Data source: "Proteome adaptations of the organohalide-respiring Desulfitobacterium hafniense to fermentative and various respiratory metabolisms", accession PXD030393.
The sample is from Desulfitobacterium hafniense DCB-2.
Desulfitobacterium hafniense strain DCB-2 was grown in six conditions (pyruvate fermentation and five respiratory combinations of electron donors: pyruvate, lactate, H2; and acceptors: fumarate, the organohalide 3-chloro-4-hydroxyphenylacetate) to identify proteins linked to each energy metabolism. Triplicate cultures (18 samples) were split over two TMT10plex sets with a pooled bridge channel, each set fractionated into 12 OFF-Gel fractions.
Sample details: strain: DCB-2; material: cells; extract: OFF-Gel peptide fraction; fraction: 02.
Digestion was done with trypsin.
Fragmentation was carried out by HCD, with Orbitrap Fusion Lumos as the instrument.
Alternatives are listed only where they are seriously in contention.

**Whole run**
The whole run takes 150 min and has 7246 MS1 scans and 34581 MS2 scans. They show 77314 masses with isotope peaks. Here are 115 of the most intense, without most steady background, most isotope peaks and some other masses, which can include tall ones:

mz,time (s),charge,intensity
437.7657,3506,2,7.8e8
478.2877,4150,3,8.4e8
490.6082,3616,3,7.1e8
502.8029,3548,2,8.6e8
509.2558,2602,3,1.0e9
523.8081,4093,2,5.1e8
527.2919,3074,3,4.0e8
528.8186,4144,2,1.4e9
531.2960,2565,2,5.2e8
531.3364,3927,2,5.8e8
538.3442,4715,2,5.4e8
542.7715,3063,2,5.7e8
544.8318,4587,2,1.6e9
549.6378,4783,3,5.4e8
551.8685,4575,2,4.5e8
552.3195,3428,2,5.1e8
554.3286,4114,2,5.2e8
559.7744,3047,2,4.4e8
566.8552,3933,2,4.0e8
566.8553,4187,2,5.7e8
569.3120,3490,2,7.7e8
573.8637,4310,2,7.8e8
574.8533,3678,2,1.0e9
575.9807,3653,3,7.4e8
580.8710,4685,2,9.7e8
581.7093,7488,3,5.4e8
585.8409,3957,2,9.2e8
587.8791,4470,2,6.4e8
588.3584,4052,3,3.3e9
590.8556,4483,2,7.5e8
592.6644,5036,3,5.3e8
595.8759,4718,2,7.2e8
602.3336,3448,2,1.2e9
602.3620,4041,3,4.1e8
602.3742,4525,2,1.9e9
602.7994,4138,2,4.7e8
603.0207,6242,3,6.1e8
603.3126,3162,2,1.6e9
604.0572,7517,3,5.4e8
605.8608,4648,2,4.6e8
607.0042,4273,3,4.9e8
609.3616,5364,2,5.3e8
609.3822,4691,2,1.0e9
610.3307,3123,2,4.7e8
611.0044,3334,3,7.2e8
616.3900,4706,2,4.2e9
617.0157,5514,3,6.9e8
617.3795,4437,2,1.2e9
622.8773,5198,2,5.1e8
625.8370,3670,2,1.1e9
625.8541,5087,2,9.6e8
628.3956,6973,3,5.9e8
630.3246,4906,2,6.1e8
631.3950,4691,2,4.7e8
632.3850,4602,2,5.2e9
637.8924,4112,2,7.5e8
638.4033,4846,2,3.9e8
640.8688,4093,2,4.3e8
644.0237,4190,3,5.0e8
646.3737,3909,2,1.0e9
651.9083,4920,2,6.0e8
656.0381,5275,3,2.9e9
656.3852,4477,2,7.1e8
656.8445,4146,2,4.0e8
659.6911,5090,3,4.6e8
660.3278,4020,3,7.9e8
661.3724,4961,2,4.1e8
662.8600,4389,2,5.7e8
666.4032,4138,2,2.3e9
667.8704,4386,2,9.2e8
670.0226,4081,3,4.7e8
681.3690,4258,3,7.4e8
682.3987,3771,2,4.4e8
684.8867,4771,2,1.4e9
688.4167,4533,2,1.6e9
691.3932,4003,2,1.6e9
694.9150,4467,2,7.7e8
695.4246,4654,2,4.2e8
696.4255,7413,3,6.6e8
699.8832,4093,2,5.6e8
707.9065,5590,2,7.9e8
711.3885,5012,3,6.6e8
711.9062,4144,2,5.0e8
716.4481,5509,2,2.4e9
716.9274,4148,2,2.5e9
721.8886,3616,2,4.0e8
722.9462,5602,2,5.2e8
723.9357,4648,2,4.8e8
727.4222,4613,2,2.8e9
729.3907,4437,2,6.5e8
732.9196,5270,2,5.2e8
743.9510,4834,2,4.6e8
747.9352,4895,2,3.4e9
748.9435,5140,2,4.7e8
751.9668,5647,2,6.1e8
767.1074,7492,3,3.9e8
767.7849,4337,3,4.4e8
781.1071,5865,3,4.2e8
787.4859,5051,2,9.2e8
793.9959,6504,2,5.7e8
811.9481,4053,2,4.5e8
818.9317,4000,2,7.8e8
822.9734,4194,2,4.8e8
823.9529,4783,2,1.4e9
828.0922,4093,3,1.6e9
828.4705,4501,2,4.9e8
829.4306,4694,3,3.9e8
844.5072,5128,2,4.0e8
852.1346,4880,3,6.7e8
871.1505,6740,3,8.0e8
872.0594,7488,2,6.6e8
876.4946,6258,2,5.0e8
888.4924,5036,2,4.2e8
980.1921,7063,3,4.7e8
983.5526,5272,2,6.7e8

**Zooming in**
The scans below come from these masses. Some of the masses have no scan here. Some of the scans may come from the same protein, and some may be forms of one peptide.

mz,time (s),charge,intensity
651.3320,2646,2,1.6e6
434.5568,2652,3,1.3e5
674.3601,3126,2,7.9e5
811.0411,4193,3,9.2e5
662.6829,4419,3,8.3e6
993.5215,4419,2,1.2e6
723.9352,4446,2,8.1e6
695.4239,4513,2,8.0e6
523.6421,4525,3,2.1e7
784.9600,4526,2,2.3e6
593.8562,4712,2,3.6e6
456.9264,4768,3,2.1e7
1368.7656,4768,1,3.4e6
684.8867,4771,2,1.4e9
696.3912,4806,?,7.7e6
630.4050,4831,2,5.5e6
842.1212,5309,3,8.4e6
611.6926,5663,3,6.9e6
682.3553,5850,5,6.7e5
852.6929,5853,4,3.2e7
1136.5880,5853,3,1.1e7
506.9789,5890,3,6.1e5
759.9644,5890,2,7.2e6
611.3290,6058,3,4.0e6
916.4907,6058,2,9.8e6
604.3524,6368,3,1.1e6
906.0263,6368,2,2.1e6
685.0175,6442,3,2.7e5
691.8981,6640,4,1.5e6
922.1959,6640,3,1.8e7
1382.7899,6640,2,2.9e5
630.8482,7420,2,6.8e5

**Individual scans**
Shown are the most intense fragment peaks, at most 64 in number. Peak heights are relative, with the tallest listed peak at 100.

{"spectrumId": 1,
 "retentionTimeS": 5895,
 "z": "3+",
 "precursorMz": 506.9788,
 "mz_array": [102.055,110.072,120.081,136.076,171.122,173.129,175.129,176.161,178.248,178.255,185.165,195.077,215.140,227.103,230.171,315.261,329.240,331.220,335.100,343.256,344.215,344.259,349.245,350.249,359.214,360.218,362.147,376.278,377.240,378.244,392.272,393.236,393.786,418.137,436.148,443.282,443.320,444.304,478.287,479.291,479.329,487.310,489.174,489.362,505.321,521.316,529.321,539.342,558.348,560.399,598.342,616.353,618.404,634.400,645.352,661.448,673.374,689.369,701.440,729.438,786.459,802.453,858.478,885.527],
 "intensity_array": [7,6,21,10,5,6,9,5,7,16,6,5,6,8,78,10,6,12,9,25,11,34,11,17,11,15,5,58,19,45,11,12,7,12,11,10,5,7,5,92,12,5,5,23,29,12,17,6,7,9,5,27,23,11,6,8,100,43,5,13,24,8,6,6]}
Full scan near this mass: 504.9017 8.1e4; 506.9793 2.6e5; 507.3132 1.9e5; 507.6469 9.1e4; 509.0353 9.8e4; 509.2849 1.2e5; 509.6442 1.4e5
Peak assignments:
230.171 → whole tag
376.278 → y1
616.353 → b4
343.256 → b1
489.362 → y2
529.321 → b3
729.438 → b5
315.261 → a1
443.282 → y6-H2O²⁺
560.399 → y3
661.448 → y4
102.055 → immonium E
858.478 → b6
701.440 → a5
598.342 → b4-H2O
Sequences that fit:
* [+229.1629]-LADSLETALK[+229.1629] | almost certain, 99%
From: UvrABC system protein A (uvrA, B8FYX7)

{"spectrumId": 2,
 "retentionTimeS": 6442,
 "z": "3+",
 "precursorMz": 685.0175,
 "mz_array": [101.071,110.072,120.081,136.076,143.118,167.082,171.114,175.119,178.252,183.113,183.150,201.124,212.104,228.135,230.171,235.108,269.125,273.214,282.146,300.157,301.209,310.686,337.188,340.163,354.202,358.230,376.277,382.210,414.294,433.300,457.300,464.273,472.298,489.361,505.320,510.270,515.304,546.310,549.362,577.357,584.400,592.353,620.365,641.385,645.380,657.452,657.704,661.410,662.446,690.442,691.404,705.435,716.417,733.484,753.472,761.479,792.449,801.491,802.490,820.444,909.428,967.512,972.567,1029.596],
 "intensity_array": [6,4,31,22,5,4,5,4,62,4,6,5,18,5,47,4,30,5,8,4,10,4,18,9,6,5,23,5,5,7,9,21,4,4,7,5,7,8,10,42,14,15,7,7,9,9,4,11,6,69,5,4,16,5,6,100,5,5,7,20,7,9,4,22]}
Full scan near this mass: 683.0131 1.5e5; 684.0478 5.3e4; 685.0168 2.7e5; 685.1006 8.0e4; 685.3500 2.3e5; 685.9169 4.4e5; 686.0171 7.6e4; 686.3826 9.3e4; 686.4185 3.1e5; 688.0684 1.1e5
Peak assignments: none
Sequences that fit: unidentified

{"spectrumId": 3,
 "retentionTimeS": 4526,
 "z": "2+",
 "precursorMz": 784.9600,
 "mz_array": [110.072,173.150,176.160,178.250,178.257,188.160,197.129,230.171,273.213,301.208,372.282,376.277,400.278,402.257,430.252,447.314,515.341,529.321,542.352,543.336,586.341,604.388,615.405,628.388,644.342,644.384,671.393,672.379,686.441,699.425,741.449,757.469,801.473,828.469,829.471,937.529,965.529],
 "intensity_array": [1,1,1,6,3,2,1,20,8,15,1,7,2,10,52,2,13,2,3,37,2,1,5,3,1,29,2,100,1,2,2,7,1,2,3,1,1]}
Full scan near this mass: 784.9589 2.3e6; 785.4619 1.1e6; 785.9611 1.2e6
Peak assignments:
230.171 → whole tag
301.208 → b1
273.213 → a1
376.277 → y1
828.469 → b6
586.341 → b4
529.321 → b3
400.278 → b2
699.425 → b5
741.449 → y4
604.388 → y3
110.072 → immonium H
937.529 → a7
965.529 → b7
372.282 → a2
Sequences that fit:
* [+229.1629]-AVEGLEHLDK[+229.1629] | highly likely, 90%
From: UvrABC system protein A (uvrA, B8FYX7)

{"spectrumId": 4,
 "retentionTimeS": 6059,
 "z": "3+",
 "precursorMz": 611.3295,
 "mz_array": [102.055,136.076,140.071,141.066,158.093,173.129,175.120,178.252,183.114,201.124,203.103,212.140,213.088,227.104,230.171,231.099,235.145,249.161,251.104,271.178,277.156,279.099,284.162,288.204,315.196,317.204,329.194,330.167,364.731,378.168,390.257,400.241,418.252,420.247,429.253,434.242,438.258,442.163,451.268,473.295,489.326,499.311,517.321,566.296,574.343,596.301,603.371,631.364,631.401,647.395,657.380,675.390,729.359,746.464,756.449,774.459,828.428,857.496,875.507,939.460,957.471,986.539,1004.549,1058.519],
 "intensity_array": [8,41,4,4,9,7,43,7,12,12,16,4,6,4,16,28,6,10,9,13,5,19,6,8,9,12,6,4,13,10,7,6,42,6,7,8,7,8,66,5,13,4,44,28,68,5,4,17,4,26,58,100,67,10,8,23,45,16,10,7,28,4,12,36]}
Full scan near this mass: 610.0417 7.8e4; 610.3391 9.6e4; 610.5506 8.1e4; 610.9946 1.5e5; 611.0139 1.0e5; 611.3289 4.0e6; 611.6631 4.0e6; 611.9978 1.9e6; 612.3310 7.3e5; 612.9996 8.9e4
Peak assignments:
675.390 → b5
574.343 → b4
729.359 → y5
451.268 → y3
657.380 → b5-H2O
828.428 → y6
517.321 → b3
175.120 → y1
418.252 → b2
136.076 → immonium Y
1058.519 → y8
566.296 → y4
231.099 → internal TE
957.471 → y7
647.395 → a5
774.459 → b6
279.099 → internal YD
230.171 → whole tag
203.103 → internal TE-CO
857.496 → b7-H2O
489.326 → a3
271.178 → y2-NH3
1004.549 → b8
317.204 → b1
201.124 → internal TV
183.114 → internal TV-H2O
378.168 → internal VYD
875.507 → b7
249.161 → internal YL-CO
746.464 → a6
251.104 → internal YD-CO
158.093 → y1-NH3
288.204 → y2
756.449 → b6-H2O
442.163 → internal YDY
102.055 → immonium E
434.242 → y3-NH3
939.460 → y7-H2O
173.129 → internal TV-CO
390.257 → a2
400.241 → b2-H2O
213.088 → internal TE-H2O
277.156 → internal YL
986.539 → b8-H2O
499.311 → b3-H2O
330.167 → internal VTE
Sequences that fit:
* [+229.1629]-STVGTVTEVYDYLR | almost certain, 99%
From: UvrABC system protein A (uvrA, B8FYX7)

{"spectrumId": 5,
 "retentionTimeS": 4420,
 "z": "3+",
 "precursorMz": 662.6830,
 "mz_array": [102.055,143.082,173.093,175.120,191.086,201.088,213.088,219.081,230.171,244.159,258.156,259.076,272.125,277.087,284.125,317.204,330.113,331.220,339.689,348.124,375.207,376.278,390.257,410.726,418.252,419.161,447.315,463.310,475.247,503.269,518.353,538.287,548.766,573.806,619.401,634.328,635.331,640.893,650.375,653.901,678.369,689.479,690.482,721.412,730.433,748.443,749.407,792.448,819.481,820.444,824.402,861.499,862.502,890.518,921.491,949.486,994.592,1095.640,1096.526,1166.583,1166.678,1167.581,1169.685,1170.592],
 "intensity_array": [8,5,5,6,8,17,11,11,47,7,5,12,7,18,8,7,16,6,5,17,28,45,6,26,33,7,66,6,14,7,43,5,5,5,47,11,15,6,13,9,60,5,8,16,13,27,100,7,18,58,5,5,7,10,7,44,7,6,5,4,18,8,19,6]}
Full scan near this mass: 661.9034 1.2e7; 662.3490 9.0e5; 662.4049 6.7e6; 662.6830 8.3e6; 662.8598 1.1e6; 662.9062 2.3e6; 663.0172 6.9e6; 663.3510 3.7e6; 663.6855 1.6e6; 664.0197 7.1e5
Peak assignments:
749.407 → b5
447.315 → y2
678.369 → b4
820.444 → b6
230.171 → whole tag
619.401 → y4
376.278 → y1
949.486 → b7
518.353 → y3
418.252 → b2
748.443 → y5
819.481 → y6
277.087 → internal Q[+0.9840]M[+15.9949]
201.088 → internal AQ[+0.9840]
348.124 → internal AQ[+0.9840]M[+15.9949]
721.412 → a5
650.375 → a4
730.433 → y5-H2O
219.081 → internal M[+15.9949]A
890.518 → y7
191.086 → internal M[+15.9949]A-CO
102.055 → immonium E
921.491 → a7
317.204 → b1
419.161 → internal AAQ[+0.9840]M[+15.9949]
792.448 → a6
272.125 → internal AAQ[+0.9840]
390.257 → a2
1096.526 → b8
143.082 → internal AA
173.093 → internal TA
Sequences that fit:
* [+229.1629]-STPYAAQ[+0.9840]M[+15.9949]AAETAAK[+229.1629] | almost certain, 99%
From: Small ribosomal subunit protein uS11 (rpsK, B8G1Z2)

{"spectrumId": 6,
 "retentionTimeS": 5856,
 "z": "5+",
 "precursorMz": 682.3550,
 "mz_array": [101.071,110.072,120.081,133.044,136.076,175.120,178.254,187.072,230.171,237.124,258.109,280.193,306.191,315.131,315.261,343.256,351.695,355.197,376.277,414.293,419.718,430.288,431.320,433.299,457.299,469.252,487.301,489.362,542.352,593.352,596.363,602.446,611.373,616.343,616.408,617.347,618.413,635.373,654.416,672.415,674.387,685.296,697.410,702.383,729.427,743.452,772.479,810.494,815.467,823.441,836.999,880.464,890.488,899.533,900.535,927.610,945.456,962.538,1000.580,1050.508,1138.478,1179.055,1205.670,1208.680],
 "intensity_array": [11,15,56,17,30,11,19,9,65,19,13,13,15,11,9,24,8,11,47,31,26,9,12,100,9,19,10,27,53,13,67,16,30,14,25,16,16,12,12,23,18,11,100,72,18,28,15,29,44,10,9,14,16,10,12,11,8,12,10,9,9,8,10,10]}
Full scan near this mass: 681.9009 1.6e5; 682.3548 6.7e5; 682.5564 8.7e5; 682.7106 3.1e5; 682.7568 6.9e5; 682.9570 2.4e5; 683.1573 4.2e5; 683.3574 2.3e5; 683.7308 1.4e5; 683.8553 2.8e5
Peak assignments:
433.299 → y2
697.410 → y4
702.383 → b4
596.363 → y3
230.171 → whole tag
120.081 → immonium F
542.352 → b3
376.277 → y1
815.467 → b5
414.293 → b2
136.076 → immonium Y
810.494 → y5
343.256 → b1
674.387 → a4
133.044 → immonium C(cam)
110.072 → immonium H
258.109 → internal EQ
962.538 → b6
101.071 → immonium Q
315.131 → internal QGE
187.072 → internal GE
1050.508 → b16²⁺
315.261 → a1
1179.055 → b19²⁺
Sequences that fit:
* [+229.1629]-IAQC[+57.0215]LFTDNQGEEHQVAGEQIITYGK[+229.1629] | almost certain, 99%
From: PRC-barrel domain-containing protein (Dhaf_3061, B8G023)

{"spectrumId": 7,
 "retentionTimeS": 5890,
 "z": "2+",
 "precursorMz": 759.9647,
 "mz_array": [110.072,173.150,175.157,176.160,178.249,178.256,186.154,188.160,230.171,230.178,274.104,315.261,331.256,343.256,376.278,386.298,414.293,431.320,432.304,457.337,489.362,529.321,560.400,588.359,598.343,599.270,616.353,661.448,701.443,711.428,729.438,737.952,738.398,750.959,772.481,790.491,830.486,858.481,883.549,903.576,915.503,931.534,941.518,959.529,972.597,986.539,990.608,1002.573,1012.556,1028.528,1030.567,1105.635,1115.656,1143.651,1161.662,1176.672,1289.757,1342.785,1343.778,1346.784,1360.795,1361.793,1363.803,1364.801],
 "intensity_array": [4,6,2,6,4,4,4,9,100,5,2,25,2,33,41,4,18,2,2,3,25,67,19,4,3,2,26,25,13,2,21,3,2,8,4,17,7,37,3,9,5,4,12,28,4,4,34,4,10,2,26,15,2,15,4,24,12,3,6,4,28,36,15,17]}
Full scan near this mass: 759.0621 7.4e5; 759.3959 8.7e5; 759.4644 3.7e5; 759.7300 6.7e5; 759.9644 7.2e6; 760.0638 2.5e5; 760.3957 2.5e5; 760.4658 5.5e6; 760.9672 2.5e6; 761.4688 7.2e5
Same neutral mass as scan 1, at another charge and at about the same time. The peaks in common include scan 1's b3, b4, b5, b6, y1, y2, y3 and y4.
Peak assignments:
230.171 → whole tag
529.321 → b3
376.278 → y1
858.481 → b6
990.608 → y7
343.256 → b1
959.529 → b7
1030.567 → b8
616.353 → b4
661.448 → y4
489.362 → y2
315.261 → a1
1176.672 → y9
729.438 → b5
560.400 → y3
414.293 → b2
790.491 → y5
1143.651 → b9
1105.635 → y8
701.443 → a5
941.518 → b7-H2O
1012.556 → b8-H2O
903.576 → y6
750.959 → p-H2O²⁺
830.486 → a6
588.359 → a4
386.298 → a2
1002.573 → a8
931.534 → a7
972.597 → y7-H2O
772.481 → y5-H2O
598.343 → b4-H2O
274.104 → internal ADS
1115.656 → a9
711.428 → b5-H2O
Sequences that fit:
* [+229.1629]-LADSLETALK[+229.1629] | almost certain, 99%
From: UvrABC system protein A (uvrA, B8FYX7)

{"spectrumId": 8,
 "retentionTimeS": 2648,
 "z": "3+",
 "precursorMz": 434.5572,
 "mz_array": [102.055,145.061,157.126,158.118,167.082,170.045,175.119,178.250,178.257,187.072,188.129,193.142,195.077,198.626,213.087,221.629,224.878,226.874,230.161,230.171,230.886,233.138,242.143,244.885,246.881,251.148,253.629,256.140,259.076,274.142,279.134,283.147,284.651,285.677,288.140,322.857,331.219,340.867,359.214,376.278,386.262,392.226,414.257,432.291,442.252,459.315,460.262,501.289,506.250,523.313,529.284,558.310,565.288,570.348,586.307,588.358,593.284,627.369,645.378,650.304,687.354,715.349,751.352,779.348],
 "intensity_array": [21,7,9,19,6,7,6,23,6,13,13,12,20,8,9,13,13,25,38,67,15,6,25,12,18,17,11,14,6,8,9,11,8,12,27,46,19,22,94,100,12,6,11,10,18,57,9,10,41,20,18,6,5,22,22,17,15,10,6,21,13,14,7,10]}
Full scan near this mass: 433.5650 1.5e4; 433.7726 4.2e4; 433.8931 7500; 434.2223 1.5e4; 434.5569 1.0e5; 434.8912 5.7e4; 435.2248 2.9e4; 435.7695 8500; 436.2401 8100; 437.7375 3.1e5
Peak assignments:
376.278 → y1
359.214 → b1
230.171 → whole tag
459.315 → y2-CH4SO
506.250 → b2
586.307 → b4-CH4SO
650.304 → b4
102.055 → immonium E
523.313 → y2
331.219 → a1
442.252 → b2-CH4SO
529.284 → b3-CH4SO
588.358 → y3-CH4SO
593.284 → b3
715.349 → b5-CH4SO
779.348 → b5
751.352 → a5
645.378 → y4-CH4SO
565.288 → a3
Sequences that fit:
* [+229.1629]-EM[+15.9949]SGEM[+15.9949]K[+229.1629] | almost certain, 99%
From: Flagellar hook-length control protein (Dhaf_4126, B8FTP3)

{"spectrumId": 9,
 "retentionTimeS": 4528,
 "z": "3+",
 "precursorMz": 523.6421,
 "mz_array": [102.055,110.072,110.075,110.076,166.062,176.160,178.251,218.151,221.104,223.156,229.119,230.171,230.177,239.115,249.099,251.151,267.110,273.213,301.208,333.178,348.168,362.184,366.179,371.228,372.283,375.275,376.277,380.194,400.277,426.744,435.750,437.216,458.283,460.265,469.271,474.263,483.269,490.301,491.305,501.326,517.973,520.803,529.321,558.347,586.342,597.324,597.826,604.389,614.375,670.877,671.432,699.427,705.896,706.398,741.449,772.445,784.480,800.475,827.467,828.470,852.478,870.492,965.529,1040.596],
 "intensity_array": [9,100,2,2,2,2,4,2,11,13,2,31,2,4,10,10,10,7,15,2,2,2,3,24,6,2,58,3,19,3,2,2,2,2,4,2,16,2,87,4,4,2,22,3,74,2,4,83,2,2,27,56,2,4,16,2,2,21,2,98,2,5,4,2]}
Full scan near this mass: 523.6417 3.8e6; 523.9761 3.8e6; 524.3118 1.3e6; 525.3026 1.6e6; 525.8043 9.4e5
Same neutral mass as scan 3, in a different charge state and at about the same time. The peaks in common include scan 3's b3, b4, b5, b6, b7, y1, y3 and y4.
Peak assignments:
110.072 → immonium H
828.470 → b6
491.305 → y2
604.389 → y3
586.342 → b4
376.277 → y1
699.427 → b5
230.171 → whole tag
671.432 → a5
371.228 → y4²⁺
529.321 → b3
800.475 → a6
400.277 → b2
741.449 → y4
483.269 → b7²⁺
301.208 → b1
223.156 → internal HL-CO
251.151 → internal HL
249.099 → internal EH-H2O
267.110 → internal EH
102.055 → immonium E
273.213 → a1
372.283 → a2
870.492 → y5
965.529 → b7
239.115 → internal EH-CO
501.326 → a3
558.347 → a4
366.179 → internal HLD
426.744 → y5-H2O²⁺
380.194 → internal LEH
597.324 → b9²⁺
1040.596 → y7
474.263 → b7-H2O²⁺
435.750 → y5²⁺
852.478 → y5-H2O
520.803 → y7²⁺
437.216 → internal GLEH
229.119 → internal VE
362.184 → internal LEH-H2O
Sequences that fit:
* [+229.1629]-AVEGLEHLDK[+229.1629] | almost certain, 99%
From: UvrABC system protein A (uvrA, B8FYX7)

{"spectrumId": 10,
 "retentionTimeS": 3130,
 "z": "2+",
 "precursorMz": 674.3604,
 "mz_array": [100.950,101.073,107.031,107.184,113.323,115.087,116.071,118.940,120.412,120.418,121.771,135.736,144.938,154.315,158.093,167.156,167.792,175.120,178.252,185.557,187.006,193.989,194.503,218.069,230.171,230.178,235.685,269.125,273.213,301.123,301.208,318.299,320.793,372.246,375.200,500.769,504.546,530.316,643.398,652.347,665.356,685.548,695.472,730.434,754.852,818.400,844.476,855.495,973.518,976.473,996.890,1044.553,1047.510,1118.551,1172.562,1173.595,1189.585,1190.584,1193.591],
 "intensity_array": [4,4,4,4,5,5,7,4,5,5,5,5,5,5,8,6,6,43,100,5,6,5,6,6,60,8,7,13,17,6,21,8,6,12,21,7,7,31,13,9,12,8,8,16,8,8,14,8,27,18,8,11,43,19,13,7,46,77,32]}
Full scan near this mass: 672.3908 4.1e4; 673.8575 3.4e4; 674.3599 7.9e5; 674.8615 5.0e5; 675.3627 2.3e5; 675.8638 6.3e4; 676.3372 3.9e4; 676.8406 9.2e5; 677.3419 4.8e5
Peak assignments:
230.171 → whole tag
175.120 → y1
1047.510 → y11
530.316 → b4
973.518 → b9
375.200 → y3
301.208 → b1
976.473 → y10
273.213 → a1
730.434 → b6
844.476 → b8
643.398 → b5
665.356 → p-H2O²⁺
372.246 → b2
1044.553 → b10
158.093 → y1-NH3
818.400 → y8
1173.595 → b11
Sequences that fit:
* [+229.1629]-AAGTLSGGEAQ[+0.9840]R | almost certain, 99%
From: UvrABC system protein A (uvrA, B8FYX7)

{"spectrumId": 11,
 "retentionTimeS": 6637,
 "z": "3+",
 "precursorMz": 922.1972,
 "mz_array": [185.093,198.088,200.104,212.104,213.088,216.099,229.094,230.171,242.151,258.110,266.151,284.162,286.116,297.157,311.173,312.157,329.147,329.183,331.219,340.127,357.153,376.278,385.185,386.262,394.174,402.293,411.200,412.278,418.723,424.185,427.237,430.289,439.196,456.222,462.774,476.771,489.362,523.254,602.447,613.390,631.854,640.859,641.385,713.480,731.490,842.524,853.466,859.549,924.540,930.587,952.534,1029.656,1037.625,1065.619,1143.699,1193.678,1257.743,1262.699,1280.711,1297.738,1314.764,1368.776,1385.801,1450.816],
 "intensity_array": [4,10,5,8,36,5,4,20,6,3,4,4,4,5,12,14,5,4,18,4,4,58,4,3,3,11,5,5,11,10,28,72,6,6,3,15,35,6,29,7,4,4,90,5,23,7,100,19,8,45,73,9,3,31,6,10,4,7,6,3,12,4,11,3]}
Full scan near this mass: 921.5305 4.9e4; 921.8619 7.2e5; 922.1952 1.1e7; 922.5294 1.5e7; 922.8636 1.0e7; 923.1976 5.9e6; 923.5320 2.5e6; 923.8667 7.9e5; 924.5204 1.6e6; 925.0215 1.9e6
Peak assignments:
853.466 → b6
641.385 → b4
952.534 → b7
430.289 → b2
376.278 → y1
930.587 → y6
213.088 → internal PD
489.362 → y2
1065.619 → b8
602.447 → y3
731.490 → y4
230.171 → whole tag
859.549 → y5
331.219 → b1
312.157 → internal PDV
311.173 → internal VPN
1314.764 → y10
1385.801 → y11
402.293 → a2
1193.678 → b9
198.088 → internal QS-H2O
424.185 → internal PNPD
1029.656 → y7
924.540 → a7
212.104 → internal PN
1262.699 → b10-H2O
842.524 → y5-NH3
613.390 → a4
242.151 → internal IQ
1280.711 → b10
1143.699 → y8
523.254 → internal PNPDV
329.147 → internal AQE
713.480 → y4-H2O
412.278 → b2-H2O
216.099 → internal QS
200.104 → internal AQ
229.094 → internal NN
357.153 → internal AGNN
1368.776 → y11-NH3
1257.743 → y9
286.116 → internal GNN
329.183 → internal IQS
385.185 → internal GNNV
185.093 → internal PD-CO
1297.738 → y10-NH3
1450.816 → b12
1037.625 → a8
258.110 → internal QE
Sequences that fit:
* [+229.1629]-TVPNPDVIQSVAGNNVAQELIK[+229.1629] | almost certain, 99%
From: PRC-barrel domain-containing protein (Dhaf_3061, B8G023)

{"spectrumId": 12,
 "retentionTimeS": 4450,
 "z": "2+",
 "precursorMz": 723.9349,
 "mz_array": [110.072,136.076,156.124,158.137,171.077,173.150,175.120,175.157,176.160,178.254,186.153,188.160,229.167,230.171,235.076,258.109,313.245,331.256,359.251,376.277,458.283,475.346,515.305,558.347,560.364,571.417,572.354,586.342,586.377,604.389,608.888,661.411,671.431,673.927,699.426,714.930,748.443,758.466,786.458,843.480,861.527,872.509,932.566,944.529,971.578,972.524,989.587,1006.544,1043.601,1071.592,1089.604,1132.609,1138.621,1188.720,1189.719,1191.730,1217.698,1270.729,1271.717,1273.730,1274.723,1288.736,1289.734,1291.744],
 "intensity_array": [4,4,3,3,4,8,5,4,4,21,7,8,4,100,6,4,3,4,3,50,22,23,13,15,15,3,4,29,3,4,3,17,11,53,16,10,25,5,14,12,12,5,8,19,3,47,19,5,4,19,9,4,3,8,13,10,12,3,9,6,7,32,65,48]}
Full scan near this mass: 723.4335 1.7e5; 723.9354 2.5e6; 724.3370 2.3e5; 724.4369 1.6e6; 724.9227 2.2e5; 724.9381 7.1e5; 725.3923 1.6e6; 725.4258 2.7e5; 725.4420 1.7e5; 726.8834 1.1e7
Peak assignments:
230.171 → whole tag
376.277 → y1
972.524 → b7
586.342 → b3
748.443 → y5
475.346 → y2
458.283 → b1
944.529 → a7
1071.592 → b8
989.587 → y8
661.411 → y4
699.426 → b4
558.347 → a3
786.458 → b5
515.305 → b2
861.527 → y6
843.480 → b6
671.431 → a4
714.930 → p-H2O²⁺
932.566 → y7
758.466 → a5
604.389 → y3
1043.601 → a8
586.377 → y3-H2O
359.251 → y1-NH3
971.578 → y8-H2O
Sequences that fit:
* [+229.1629]-K[+100.0160]GALSGEVK[+229.1629] | highly likely, 90%
From: PRC-barrel domain-containing protein (Dhaf_3061, B8G023)

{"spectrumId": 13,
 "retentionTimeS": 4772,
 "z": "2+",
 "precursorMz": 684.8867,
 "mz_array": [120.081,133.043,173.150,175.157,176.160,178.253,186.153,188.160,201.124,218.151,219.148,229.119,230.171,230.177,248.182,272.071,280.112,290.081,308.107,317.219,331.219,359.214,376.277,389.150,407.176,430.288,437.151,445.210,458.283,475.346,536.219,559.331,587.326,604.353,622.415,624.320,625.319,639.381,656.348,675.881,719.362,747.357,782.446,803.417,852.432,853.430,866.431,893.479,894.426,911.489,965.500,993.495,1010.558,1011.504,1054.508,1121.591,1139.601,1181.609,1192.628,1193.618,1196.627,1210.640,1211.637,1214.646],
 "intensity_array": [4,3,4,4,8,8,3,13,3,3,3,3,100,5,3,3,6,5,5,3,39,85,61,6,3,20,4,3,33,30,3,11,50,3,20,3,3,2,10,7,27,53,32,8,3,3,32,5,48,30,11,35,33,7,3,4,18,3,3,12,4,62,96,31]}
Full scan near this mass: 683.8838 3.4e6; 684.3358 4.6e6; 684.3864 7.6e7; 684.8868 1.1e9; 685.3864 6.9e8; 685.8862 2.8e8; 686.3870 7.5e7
Peak assignments:
230.171 → whole tag
359.214 → b1
376.277 → y1
747.357 → b4
587.326 → b3
894.426 → b5
331.219 → a1
993.495 → b6
1010.558 → y6
458.283 → b2
782.446 → y4
866.431 → a5
911.489 → y5
475.346 → y2
719.362 → a4
622.415 → y3
430.288 → a2
559.331 → a3
965.500 → a6
675.881 → p-H2O²⁺
389.150 → internal VEC[+57.0215]
280.112 → internal C[+57.0215]F-CO
893.479 → y5-H2O
290.081 → internal EC[+57.0215]
308.107 → internal C[+57.0215]F
437.151 → internal EC[+57.0215]F
120.081 → immonium F
407.176 → internal C[+57.0215]FV
201.124 → internal VE-CO
536.219 → internal VEC[+57.0215]F
272.071 → internal EC[+57.0215]-H2O
229.119 → internal VE
133.043 → immonium C(cam)
Sequences that fit:
* [+229.1629]-EVEC[+57.0215]FVK[+229.1629] | almost certain, 99%
From: Small ribosomal subunit protein uS11 (rpsK, B8G1Z2)

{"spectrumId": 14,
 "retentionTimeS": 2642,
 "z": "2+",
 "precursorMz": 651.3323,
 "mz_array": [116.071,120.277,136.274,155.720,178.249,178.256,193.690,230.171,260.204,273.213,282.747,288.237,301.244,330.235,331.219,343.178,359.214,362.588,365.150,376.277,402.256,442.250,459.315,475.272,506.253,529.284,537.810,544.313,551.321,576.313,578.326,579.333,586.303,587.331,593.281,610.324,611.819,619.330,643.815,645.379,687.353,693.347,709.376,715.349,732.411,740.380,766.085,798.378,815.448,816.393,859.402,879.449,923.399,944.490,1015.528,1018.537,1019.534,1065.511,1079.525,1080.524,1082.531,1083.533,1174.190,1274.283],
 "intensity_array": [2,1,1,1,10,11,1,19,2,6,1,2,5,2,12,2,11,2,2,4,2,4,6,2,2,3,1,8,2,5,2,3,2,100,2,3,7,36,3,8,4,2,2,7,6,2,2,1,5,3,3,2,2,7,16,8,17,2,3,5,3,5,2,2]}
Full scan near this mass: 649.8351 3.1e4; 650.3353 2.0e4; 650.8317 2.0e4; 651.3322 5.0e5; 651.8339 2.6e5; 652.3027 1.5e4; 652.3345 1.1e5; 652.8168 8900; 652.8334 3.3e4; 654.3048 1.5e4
The same neutral mass as scan 8, at another charge and at about the same time. Recurring here: scan 8's b1, b2, b3 and y1.
Peak assignments:
619.330 → p-CH4SO²⁺
230.171 → whole tag
331.219 → a1
359.214 → b1
645.379 → y4-CH4SO
715.349 → b5-CH4SO
732.411 → y5-CH4SO
459.315 → y2-CH4SO
442.250 → b2-CH4SO
376.277 → y1
529.284 → b3-CH4SO
709.376 → y4
506.253 → b2
879.449 → y6-CH4SO
593.281 → b3
586.303 → b4-CH4SO
Sequences that fit:
* [+229.1629]-EM[+15.9949]SGEM[+15.9949]K[+229.1629] | highly likely, 90%
From: Flagellar hook-length control protein (Dhaf_4126, B8FTP3)

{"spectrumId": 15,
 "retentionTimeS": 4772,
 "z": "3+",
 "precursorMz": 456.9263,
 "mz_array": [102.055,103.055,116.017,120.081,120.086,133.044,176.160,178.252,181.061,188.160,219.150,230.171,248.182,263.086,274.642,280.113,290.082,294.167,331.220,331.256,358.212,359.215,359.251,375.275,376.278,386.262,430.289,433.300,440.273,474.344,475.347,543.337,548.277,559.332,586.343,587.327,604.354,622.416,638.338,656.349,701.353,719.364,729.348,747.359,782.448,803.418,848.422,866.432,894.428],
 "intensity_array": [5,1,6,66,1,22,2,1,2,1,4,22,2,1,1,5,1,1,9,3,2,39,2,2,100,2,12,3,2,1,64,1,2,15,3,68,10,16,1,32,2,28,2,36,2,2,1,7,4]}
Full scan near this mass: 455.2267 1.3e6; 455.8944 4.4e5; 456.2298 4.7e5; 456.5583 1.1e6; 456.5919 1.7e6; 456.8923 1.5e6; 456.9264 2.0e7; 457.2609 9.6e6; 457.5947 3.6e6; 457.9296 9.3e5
Same neutral mass as scan 13, in a different charge state and at about the same time. The peaks in common include that scan's b1, b3, b4, b5, y1, y2, y3 and y4.
Peak assignments:
376.278 → y1
587.327 → b3
120.081 → immonium F
475.347 → y2
359.215 → b1
747.359 → b4
719.364 → a4
133.044 → immonium C(cam)
230.171 → whole tag
622.416 → y3
559.332 → a3
430.289 → a2
331.220 → a1
866.432 → a5
102.055 → immonium E
894.428 → b5
359.251 → y1-NH3
782.448 → y4
440.273 → b2-H2O
729.348 → b4-H2O
290.082 → internal EC[+57.0215]
Sequences that fit:
* [+229.1629]-EVEC[+57.0215]FVK[+229.1629] | almost certain, 98%
From: Small ribosomal subunit protein uS11 (rpsK, B8G1Z2)

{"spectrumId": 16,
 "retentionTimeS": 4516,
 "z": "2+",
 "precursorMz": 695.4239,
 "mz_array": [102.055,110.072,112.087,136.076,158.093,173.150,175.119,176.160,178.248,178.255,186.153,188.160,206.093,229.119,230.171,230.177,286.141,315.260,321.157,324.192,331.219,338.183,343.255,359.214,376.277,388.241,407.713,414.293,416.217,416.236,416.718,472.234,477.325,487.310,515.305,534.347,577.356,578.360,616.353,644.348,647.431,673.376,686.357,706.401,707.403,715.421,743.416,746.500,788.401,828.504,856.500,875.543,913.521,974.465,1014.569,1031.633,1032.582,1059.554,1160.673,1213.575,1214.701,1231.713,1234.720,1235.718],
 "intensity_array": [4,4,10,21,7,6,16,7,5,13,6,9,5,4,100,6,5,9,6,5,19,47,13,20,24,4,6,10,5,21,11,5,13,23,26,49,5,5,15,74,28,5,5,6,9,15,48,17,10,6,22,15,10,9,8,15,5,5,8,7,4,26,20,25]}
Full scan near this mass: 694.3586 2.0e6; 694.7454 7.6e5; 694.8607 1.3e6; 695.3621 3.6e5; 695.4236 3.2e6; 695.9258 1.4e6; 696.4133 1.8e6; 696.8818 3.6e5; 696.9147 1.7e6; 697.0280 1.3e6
Peak assignments:
230.171 → whole tag
644.348 → b4
534.347 → y3
743.416 → b5
647.431 → y4
515.305 → b3
376.277 → y1
487.310 → a3
856.500 → b6
416.236 → b2
359.214 → b1
331.219 → a1
746.500 → y5
1031.633 → y8
875.543 → y6
616.353 → a4
715.421 → a5
477.325 → y2
913.521 → b7
1014.569 → b8
828.504 → a6
286.141 → internal GVE
388.241 → a2
229.119 → internal VE
102.055 → immonium E
Sequences that fit:
* [+229.1629]-Q[+0.9840]GVEVIGTK[+229.1629] | almost certain, 99%
From: PRC-barrel domain-containing protein (Dhaf_3061, B8G023)

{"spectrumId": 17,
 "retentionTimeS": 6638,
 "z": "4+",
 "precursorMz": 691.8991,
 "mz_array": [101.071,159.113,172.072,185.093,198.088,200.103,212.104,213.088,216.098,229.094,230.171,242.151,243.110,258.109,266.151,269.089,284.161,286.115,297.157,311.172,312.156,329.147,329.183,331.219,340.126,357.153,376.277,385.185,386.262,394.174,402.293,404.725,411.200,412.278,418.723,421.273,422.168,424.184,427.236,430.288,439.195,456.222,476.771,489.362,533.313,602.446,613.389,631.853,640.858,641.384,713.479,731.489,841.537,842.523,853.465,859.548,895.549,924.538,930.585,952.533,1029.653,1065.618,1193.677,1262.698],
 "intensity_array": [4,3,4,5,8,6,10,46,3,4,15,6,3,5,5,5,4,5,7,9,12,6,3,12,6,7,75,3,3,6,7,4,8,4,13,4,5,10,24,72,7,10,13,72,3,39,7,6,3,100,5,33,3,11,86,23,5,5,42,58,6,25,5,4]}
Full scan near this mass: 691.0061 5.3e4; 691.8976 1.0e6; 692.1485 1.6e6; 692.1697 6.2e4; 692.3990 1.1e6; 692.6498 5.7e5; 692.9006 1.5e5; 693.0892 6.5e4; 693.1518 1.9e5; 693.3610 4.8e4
Same neutral mass as scan 11, in a different charge state and at about the same time. Recurring here: scan 11's b9, y1, y2, y3, y4, y5, y6 and y7.
Peak assignments:
641.384 → b4
853.465 → b6
376.277 → y1
489.362 → y2
430.288 → b2
952.533 → b7
213.088 → internal PD
930.585 → y6
602.446 → y3
731.489 → y4
1065.618 → b8
859.548 → y5
230.171 → whole tag
331.219 → b1
312.156 → internal PDV
842.523 → y5-NH3
212.104 → internal PN
424.184 → internal PNPD
311.172 → internal VPN
198.088 → internal QS-H2O
613.389 → a4
357.153 → internal AGNN
402.293 → a2
242.151 → internal IQ
200.103 → internal AQ
1029.653 → y7
329.147 → internal AQE
924.538 → a7
258.109 → internal QE
185.093 → internal PD-CO
286.115 → internal GNN
1193.677 → b9
713.479 → y4-H2O
1262.698 → b10-H2O
421.273 → y5-H2O²⁺
172.072 → internal GN
229.094 → internal NN
101.071 → immonium Q
412.278 → b2-H2O
216.098 → internal QS
841.537 → y5-H2O
243.110 → internal AGN
329.183 → internal IQS
385.185 → internal GNNV
Sequences that fit:
* [+229.1629]-TVPNPDVIQSVAGNNVAQELIK[+229.1629] | almost certain, 99%
From: PRC-barrel domain-containing protein (Dhaf_3061, B8G023)

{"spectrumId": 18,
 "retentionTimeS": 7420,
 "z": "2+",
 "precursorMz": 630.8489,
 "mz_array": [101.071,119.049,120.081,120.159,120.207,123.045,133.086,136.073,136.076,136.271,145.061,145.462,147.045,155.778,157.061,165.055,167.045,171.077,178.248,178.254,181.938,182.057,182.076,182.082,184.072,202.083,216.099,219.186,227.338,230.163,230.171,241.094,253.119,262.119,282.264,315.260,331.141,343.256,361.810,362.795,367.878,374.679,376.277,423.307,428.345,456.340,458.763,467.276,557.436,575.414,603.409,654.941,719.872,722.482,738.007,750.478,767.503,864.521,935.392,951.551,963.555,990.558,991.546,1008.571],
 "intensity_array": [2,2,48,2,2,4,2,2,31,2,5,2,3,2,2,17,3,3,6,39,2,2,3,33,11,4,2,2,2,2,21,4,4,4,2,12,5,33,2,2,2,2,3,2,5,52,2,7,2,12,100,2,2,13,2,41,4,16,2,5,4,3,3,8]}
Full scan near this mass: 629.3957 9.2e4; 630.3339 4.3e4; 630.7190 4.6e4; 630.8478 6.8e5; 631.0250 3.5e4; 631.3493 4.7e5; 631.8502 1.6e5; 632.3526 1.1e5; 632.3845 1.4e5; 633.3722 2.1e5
Peak assignments:
603.409 → b3
456.340 → b2
120.081 → immonium F
750.478 → b4
343.256 → b1
182.082 → y1
136.076 → immonium Y
230.171 → whole tag
864.521 → b5
722.482 → a4
575.414 → a3
315.260 → a1
184.072 → internal NS-H2O
1008.571 → b7
951.551 → b6
145.061 → internal SG
428.345 → a2
253.119 → y2
262.119 → internal FN
202.083 → internal NS
991.546 → b7-NH3
990.558 → b7-H2O
216.099 → internal SGA
Sequences that fit:
* [+229.1629]-LLFFNSGAY | almost certain, 99%
From: SirA family protein (Dhaf_4588, B8FWU1)

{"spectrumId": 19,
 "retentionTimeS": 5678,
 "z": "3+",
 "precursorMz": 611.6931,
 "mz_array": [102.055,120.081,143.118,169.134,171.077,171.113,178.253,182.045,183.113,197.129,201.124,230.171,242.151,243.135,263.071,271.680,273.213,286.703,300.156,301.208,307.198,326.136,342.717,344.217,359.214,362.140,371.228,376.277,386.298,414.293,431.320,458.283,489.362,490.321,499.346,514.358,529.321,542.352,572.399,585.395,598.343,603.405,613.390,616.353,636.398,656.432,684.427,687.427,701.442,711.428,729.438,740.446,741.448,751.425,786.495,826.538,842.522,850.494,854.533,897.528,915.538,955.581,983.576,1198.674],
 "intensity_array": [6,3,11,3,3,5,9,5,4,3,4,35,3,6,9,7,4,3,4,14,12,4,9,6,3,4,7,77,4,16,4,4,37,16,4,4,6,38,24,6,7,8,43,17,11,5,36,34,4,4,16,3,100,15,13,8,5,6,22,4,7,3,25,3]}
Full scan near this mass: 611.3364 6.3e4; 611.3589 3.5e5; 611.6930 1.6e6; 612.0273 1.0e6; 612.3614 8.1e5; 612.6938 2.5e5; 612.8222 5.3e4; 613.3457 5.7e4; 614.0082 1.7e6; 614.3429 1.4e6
Peak assignments:
741.448 → b6
376.277 → y1
613.390 → b4
542.352 → b3
489.362 → y2
684.427 → b5
230.171 → whole tag
687.427 → y4-CH4SO
983.576 → b8
572.399 → y3-CH4SO
854.533 → b7
414.293 → b2
751.425 → y4
301.208 → b1
786.495 → y5-CH4SO
143.118 → internal GL-CO
636.398 → y3
263.071 → internal N[+0.9840]M[+15.9949]
826.538 → a7
915.538 → y6-CH4SO
850.494 → y5
102.055 → immonium E
243.135 → internal LE
585.395 → a4
656.432 → a5
171.113 → internal GL
514.358 → a3
273.213 → a1
386.298 → a2
362.140 → internal VN[+0.9840]M[+15.9949]
300.156 → internal GLE
955.581 → a8
242.151 → internal LQ
Sequences that fit:
* [+229.1629]-ALQAAGLEVN[+0.9840]M[+15.9949]IK[+229.1629] | almost certain, 99%
From: Small ribosomal subunit protein uS11 (rpsK, B8G1Z2)

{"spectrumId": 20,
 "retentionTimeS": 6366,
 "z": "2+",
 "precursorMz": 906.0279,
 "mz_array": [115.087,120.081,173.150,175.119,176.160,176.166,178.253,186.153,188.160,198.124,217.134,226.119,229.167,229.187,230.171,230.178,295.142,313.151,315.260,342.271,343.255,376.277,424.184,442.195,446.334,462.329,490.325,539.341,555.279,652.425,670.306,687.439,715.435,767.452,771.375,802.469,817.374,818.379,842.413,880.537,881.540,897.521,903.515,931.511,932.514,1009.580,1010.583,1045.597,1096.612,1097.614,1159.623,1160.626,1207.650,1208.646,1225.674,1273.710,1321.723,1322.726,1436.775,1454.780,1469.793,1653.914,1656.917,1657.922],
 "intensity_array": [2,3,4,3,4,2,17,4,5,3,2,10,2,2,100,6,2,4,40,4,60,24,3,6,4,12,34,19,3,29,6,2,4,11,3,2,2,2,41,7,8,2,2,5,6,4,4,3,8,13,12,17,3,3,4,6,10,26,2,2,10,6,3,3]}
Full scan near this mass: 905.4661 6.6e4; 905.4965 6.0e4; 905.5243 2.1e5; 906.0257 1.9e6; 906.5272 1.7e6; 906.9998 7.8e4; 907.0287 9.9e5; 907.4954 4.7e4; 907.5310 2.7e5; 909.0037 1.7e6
Peak assignments:
230.171 → whole tag
343.255 → b1
315.260 → a1
490.325 → b2
652.425 → y3
376.277 → y1
539.341 → y2
1160.626 → b8+i
462.329 → a2
1159.623 → b8
767.452 → y4
1321.723 → y9
226.119 → internal PQ
1096.612 → y7
881.540 → y5+i
880.537 → y5
442.195 → internal PQSE
670.306 → internal PQSELD
932.514 → b6+i
931.511 → b6
1010.583 → y6+i
715.435 → b4
1009.580 → y6
313.151 → internal PQS
555.279 → internal PQSEL
1208.646 → y8-NH3+i
120.081 → immonium F
1207.650 → y8-NH3
198.124 → internal PQ-CO
903.515 → a6
802.469 → b5
295.142 → internal PQS-H2O
687.439 → a4
Sequences that fit:
* [+229.1629]-IFPQSELDLYK[+229.1629] | almost certain, 99%
From: Flagellar hook-length control protein (Dhaf_4126, B8FTP3)

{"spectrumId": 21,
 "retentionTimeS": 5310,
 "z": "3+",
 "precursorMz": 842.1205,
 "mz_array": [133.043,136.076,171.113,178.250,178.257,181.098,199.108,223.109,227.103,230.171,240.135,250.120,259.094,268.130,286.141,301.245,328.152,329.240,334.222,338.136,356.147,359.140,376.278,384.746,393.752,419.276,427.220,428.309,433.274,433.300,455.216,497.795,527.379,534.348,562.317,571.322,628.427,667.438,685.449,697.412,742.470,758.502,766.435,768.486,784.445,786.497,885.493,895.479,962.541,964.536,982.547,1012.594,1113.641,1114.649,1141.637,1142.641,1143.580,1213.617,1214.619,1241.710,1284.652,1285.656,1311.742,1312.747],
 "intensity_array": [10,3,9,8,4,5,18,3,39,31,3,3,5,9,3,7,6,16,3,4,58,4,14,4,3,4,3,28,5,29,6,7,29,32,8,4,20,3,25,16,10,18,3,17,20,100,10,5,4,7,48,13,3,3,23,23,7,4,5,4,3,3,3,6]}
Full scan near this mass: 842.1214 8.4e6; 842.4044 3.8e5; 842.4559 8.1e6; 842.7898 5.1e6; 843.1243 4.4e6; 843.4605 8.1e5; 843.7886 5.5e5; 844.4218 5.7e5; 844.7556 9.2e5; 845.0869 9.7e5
Peak assignments:
786.497 → b6
356.147 → internal PEE
982.547 → y7
227.103 → internal PE
534.348 → y3
230.171 → whole tag
433.300 → y2
527.379 → b3
428.309 → b2
685.449 → b5
1142.641 → b9+i
1141.637 → b9
628.427 → b4
784.445 → y5
758.502 → a6
199.108 → internal TP
768.486 → b6-H2O
697.412 → y4
329.240 → b1
376.278 → y1
1012.594 → b8
885.493 → y6
133.043 → immonium C(cam)
171.113 → internal VA
268.130 → internal PTS-H2O
301.245 → a1
964.536 → y7-H2O
455.216 → internal PEEV
328.152 → internal TPE
181.098 → internal TP-H2O
1214.619 → y9+i
259.094 → internal EE
359.140 → internal C[+57.0215]PT
1213.617 → y9
338.136 → internal PEE-H2O
1285.656 → y10+i
766.435 → y5-H2O
1114.649 → a9+i
136.076 → immonium Y
667.438 → b5-H2O
1311.742 → b11
1113.641 → a9
286.141 → internal PTS
1284.652 → y10
Sequences that fit:
* [+229.1629]-VVVTGTPEEVAAC[+57.0215]PTSYTGK[+229.1629] | almost certain, 99%
From: UvrABC system protein A (uvrA, B8FYX7)

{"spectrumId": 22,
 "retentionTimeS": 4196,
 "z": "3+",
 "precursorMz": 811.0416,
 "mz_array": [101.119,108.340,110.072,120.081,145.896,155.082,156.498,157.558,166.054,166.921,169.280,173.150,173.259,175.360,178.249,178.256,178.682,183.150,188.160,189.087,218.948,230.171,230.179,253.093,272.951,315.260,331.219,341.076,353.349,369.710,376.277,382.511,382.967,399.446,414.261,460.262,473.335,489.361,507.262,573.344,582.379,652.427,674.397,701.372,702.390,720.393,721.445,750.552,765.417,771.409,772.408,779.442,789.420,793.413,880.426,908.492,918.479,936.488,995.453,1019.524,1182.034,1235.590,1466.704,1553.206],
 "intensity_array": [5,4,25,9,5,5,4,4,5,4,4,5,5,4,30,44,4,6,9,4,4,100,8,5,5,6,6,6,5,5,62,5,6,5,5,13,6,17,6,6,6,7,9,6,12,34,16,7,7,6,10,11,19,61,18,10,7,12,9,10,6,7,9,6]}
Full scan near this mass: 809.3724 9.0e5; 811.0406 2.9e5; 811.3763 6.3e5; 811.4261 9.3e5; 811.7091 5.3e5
Peak assignments:
230.171 → whole tag
376.277 → y1
720.393 → y4
110.072 → immonium H
789.420 → b5
880.426 → y5
460.262 → b2
702.390 → b4
936.488 → b6
1019.524 → b7-CH4SO
908.492 → a6
120.081 → immonium F
995.453 → y6
674.397 → a4
918.479 → b6-H2O
331.219 → b1
771.409 → b5-H2O
573.344 → b3
Sequences that fit:
* [+229.1629]-TEIESFM[+15.9949]SEHDC[+57.0215]PSC[+57.0215]K[+229.1629] | almost certain, 99%
From: UvrABC system protein A (uvrA, B8FYX7)

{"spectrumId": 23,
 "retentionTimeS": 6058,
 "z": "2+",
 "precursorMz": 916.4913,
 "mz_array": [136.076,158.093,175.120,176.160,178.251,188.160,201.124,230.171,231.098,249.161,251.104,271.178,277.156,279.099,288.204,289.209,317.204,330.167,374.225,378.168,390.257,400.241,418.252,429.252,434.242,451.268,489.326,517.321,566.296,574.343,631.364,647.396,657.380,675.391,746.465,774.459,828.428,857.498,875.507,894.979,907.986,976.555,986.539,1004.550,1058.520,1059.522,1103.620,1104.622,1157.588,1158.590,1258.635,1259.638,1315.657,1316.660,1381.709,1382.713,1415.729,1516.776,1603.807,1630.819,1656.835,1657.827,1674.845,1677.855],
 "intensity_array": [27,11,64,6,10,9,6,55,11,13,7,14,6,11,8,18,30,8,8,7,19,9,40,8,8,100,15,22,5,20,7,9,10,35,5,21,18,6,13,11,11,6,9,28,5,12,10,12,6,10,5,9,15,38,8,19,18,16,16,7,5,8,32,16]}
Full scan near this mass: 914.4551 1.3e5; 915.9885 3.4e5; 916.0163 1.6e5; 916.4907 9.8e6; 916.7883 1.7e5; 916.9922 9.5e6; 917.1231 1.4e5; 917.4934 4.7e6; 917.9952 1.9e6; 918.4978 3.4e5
The same neutral mass as scan 4, in a different charge state and at about the same time. Shared peaks include scan 4's b7, b8, y1, y2, y3, y4, y6 and y8.
Peak assignments:
451.268 → y3
175.120 → y1
230.171 → whole tag
418.252 → b2
675.391 → b5
317.204 → b1
1004.550 → b8
136.076 → immonium Y
517.321 → b3
774.459 → b6
574.343 → b4
390.257 → a2
828.428 → y6
289.209 → a1
489.326 → a3
1315.657 → y11
271.178 → y2-NH3
249.161 → internal YL-CO
875.507 → b7
1104.622 → b9+i
231.098 → internal TE
158.093 → y1-NH3
279.099 → internal YD
1103.620 → b9
657.380 → b5-H2O
647.396 → a5
986.539 → b8-H2O
400.241 → b2-H2O
330.167 → internal VTE
288.204 → y2
434.242 → y3-NH3
1381.709 → b11
378.168 → internal VYD
251.104 → internal YD-CO
1157.588 → y9
201.124 → internal TV
277.156 → internal YL
857.498 → b7-H2O
976.555 → a8
1058.520 → y8
566.296 → y4
746.465 → a6
1258.635 → y10
Sequences that fit:
* [+229.1629]-STVGTVTEVYDYLR | almost certain, 99%
From: UvrABC system protein A (uvrA, B8FYX7)

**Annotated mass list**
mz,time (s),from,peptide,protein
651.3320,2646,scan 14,[+229.1629]-EM[+15.9949]SGEM[+15.9949]K[+229.1629],Flagellar hook-length control protein (B8FTP3)
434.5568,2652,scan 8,[+229.1629]-EM[+15.9949]SGEM[+15.9949]K[+229.1629],Flagellar hook-length control protein (B8FTP3)
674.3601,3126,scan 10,[+229.1629]-AAGTLSGGEAQ[+0.9840]R,uvrA
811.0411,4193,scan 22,[+229.1629]-TEIESFM[+15.9949]SEHDC[+57.0215]PSC[+57.0215]K[+229.1629],uvrA
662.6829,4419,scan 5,[+229.1629]-STPYAAQ[+0.9840]M[+15.9949]AAETAAK[+229.1629],rpsK
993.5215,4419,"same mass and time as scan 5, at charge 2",[+229.1629]-STPYAAQ[+0.9840]M[+15.9949]AAETAAK[+229.1629],rpsK
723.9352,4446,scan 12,[+229.1629]-K[+100.0160]GALSGEVK[+229.1629],PRC-barrel domain-containing protein (B8G023)
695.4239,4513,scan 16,[+229.1629]-Q[+0.9840]GVEVIGTK[+229.1629],PRC-barrel domain-containing protein (B8G023)
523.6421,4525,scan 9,[+229.1629]-AVEGLEHLDK[+229.1629],uvrA
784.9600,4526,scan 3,[+229.1629]-AVEGLEHLDK[+229.1629],uvrA
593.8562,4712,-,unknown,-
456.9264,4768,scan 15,[+229.1629]-EVEC[+57.0215]FVK[+229.1629],rpsK
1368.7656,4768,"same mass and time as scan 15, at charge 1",[+229.1629]-EVEC[+57.0215]FVK[+229.1629],rpsK
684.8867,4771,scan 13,[+229.1629]-EVEC[+57.0215]FVK[+229.1629],rpsK
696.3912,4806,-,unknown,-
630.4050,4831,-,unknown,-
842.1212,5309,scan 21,[+229.1629]-VVVTGTPEEVAAC[+57.0215]PTSYTGK[+229.1629],uvrA
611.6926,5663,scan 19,[+229.1629]-ALQAAGLEVN[+0.9840]M[+15.9949]IK[+229.1629],rpsK
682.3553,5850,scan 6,[+229.1629]-IAQC[+57.0215]LFTDNQGEEHQVAGEQIITYGK[+229.1629],PRC-barrel domain-containing protein (B8G023)
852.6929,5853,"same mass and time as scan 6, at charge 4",[+229.1629]-IAQC[+57.0215]LFTDNQGEEHQVAGEQIITYGK[+229.1629],PRC-barrel domain-containing protein (B8G023)
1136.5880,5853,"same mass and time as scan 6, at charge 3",[+229.1629]-IAQC[+57.0215]LFTDNQGEEHQVAGEQIITYGK[+229.1629],PRC-barrel domain-containing protein (B8G023)
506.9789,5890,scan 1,[+229.1629]-LADSLETALK[+229.1629],uvrA
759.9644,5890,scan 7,[+229.1629]-LADSLETALK[+229.1629],uvrA
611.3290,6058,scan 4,[+229.1629]-STVGTVTEVYDYLR,uvrA
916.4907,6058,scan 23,[+229.1629]-STVGTVTEVYDYLR,uvrA
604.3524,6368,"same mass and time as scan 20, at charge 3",[+229.1629]-IFPQSELDLYK[+229.1629],Flagellar hook-length control protein (B8FTP3)
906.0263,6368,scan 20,[+229.1629]-IFPQSELDLYK[+229.1629],Flagellar hook-length control protein (B8FTP3)
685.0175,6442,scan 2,unknown,-
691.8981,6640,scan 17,[+229.1629]-TVPNPDVIQSVAGNNVAQELIK[+229.1629],PRC-barrel domain-containing protein (B8G023)
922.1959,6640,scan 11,[+229.1629]-TVPNPDVIQSVAGNNVAQELIK[+229.1629],PRC-barrel domain-containing protein (B8G023)
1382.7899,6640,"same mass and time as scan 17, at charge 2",[+229.1629]-TVPNPDVIQSVAGNNVAQELIK[+229.1629],PRC-barrel domain-containing protein (B8G023)
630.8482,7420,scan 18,[+229.1629]-LLFFNSGAY,SirA family protein (B8FWU1)

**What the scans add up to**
- Scans 1, 3, 4, 7, 9, 10, 21, 22 and 23: 6 peptides of UvrABC system protein A (uvrA, B8FYX7). These scans cover residues 98-111, 219-228, 395-410, 483-494, 674-683 and 914-933 of its 940 residues.
- Scans 5, 13, 15 and 19: 3 peptides of Small ribosomal subunit protein uS11 (rpsK, B8G1Z2). These scans cover residues 58-72, 81-87 and 99-111 of its 129 residues.
- Scans 6, 11, 12, 16 and 17: 4 peptides of PRC-barrel domain-containing protein (Dhaf_3061, B8G023). These scans cover residues 67-97, 102-110 and 121-146 of its 268 residues.
- Scans 8, 14 and 20: 2 peptides of Flagellar hook-length control protein (Dhaf_4126, B8FTP3). These scans cover residues 154-164 and 173-179 of its 541 residues.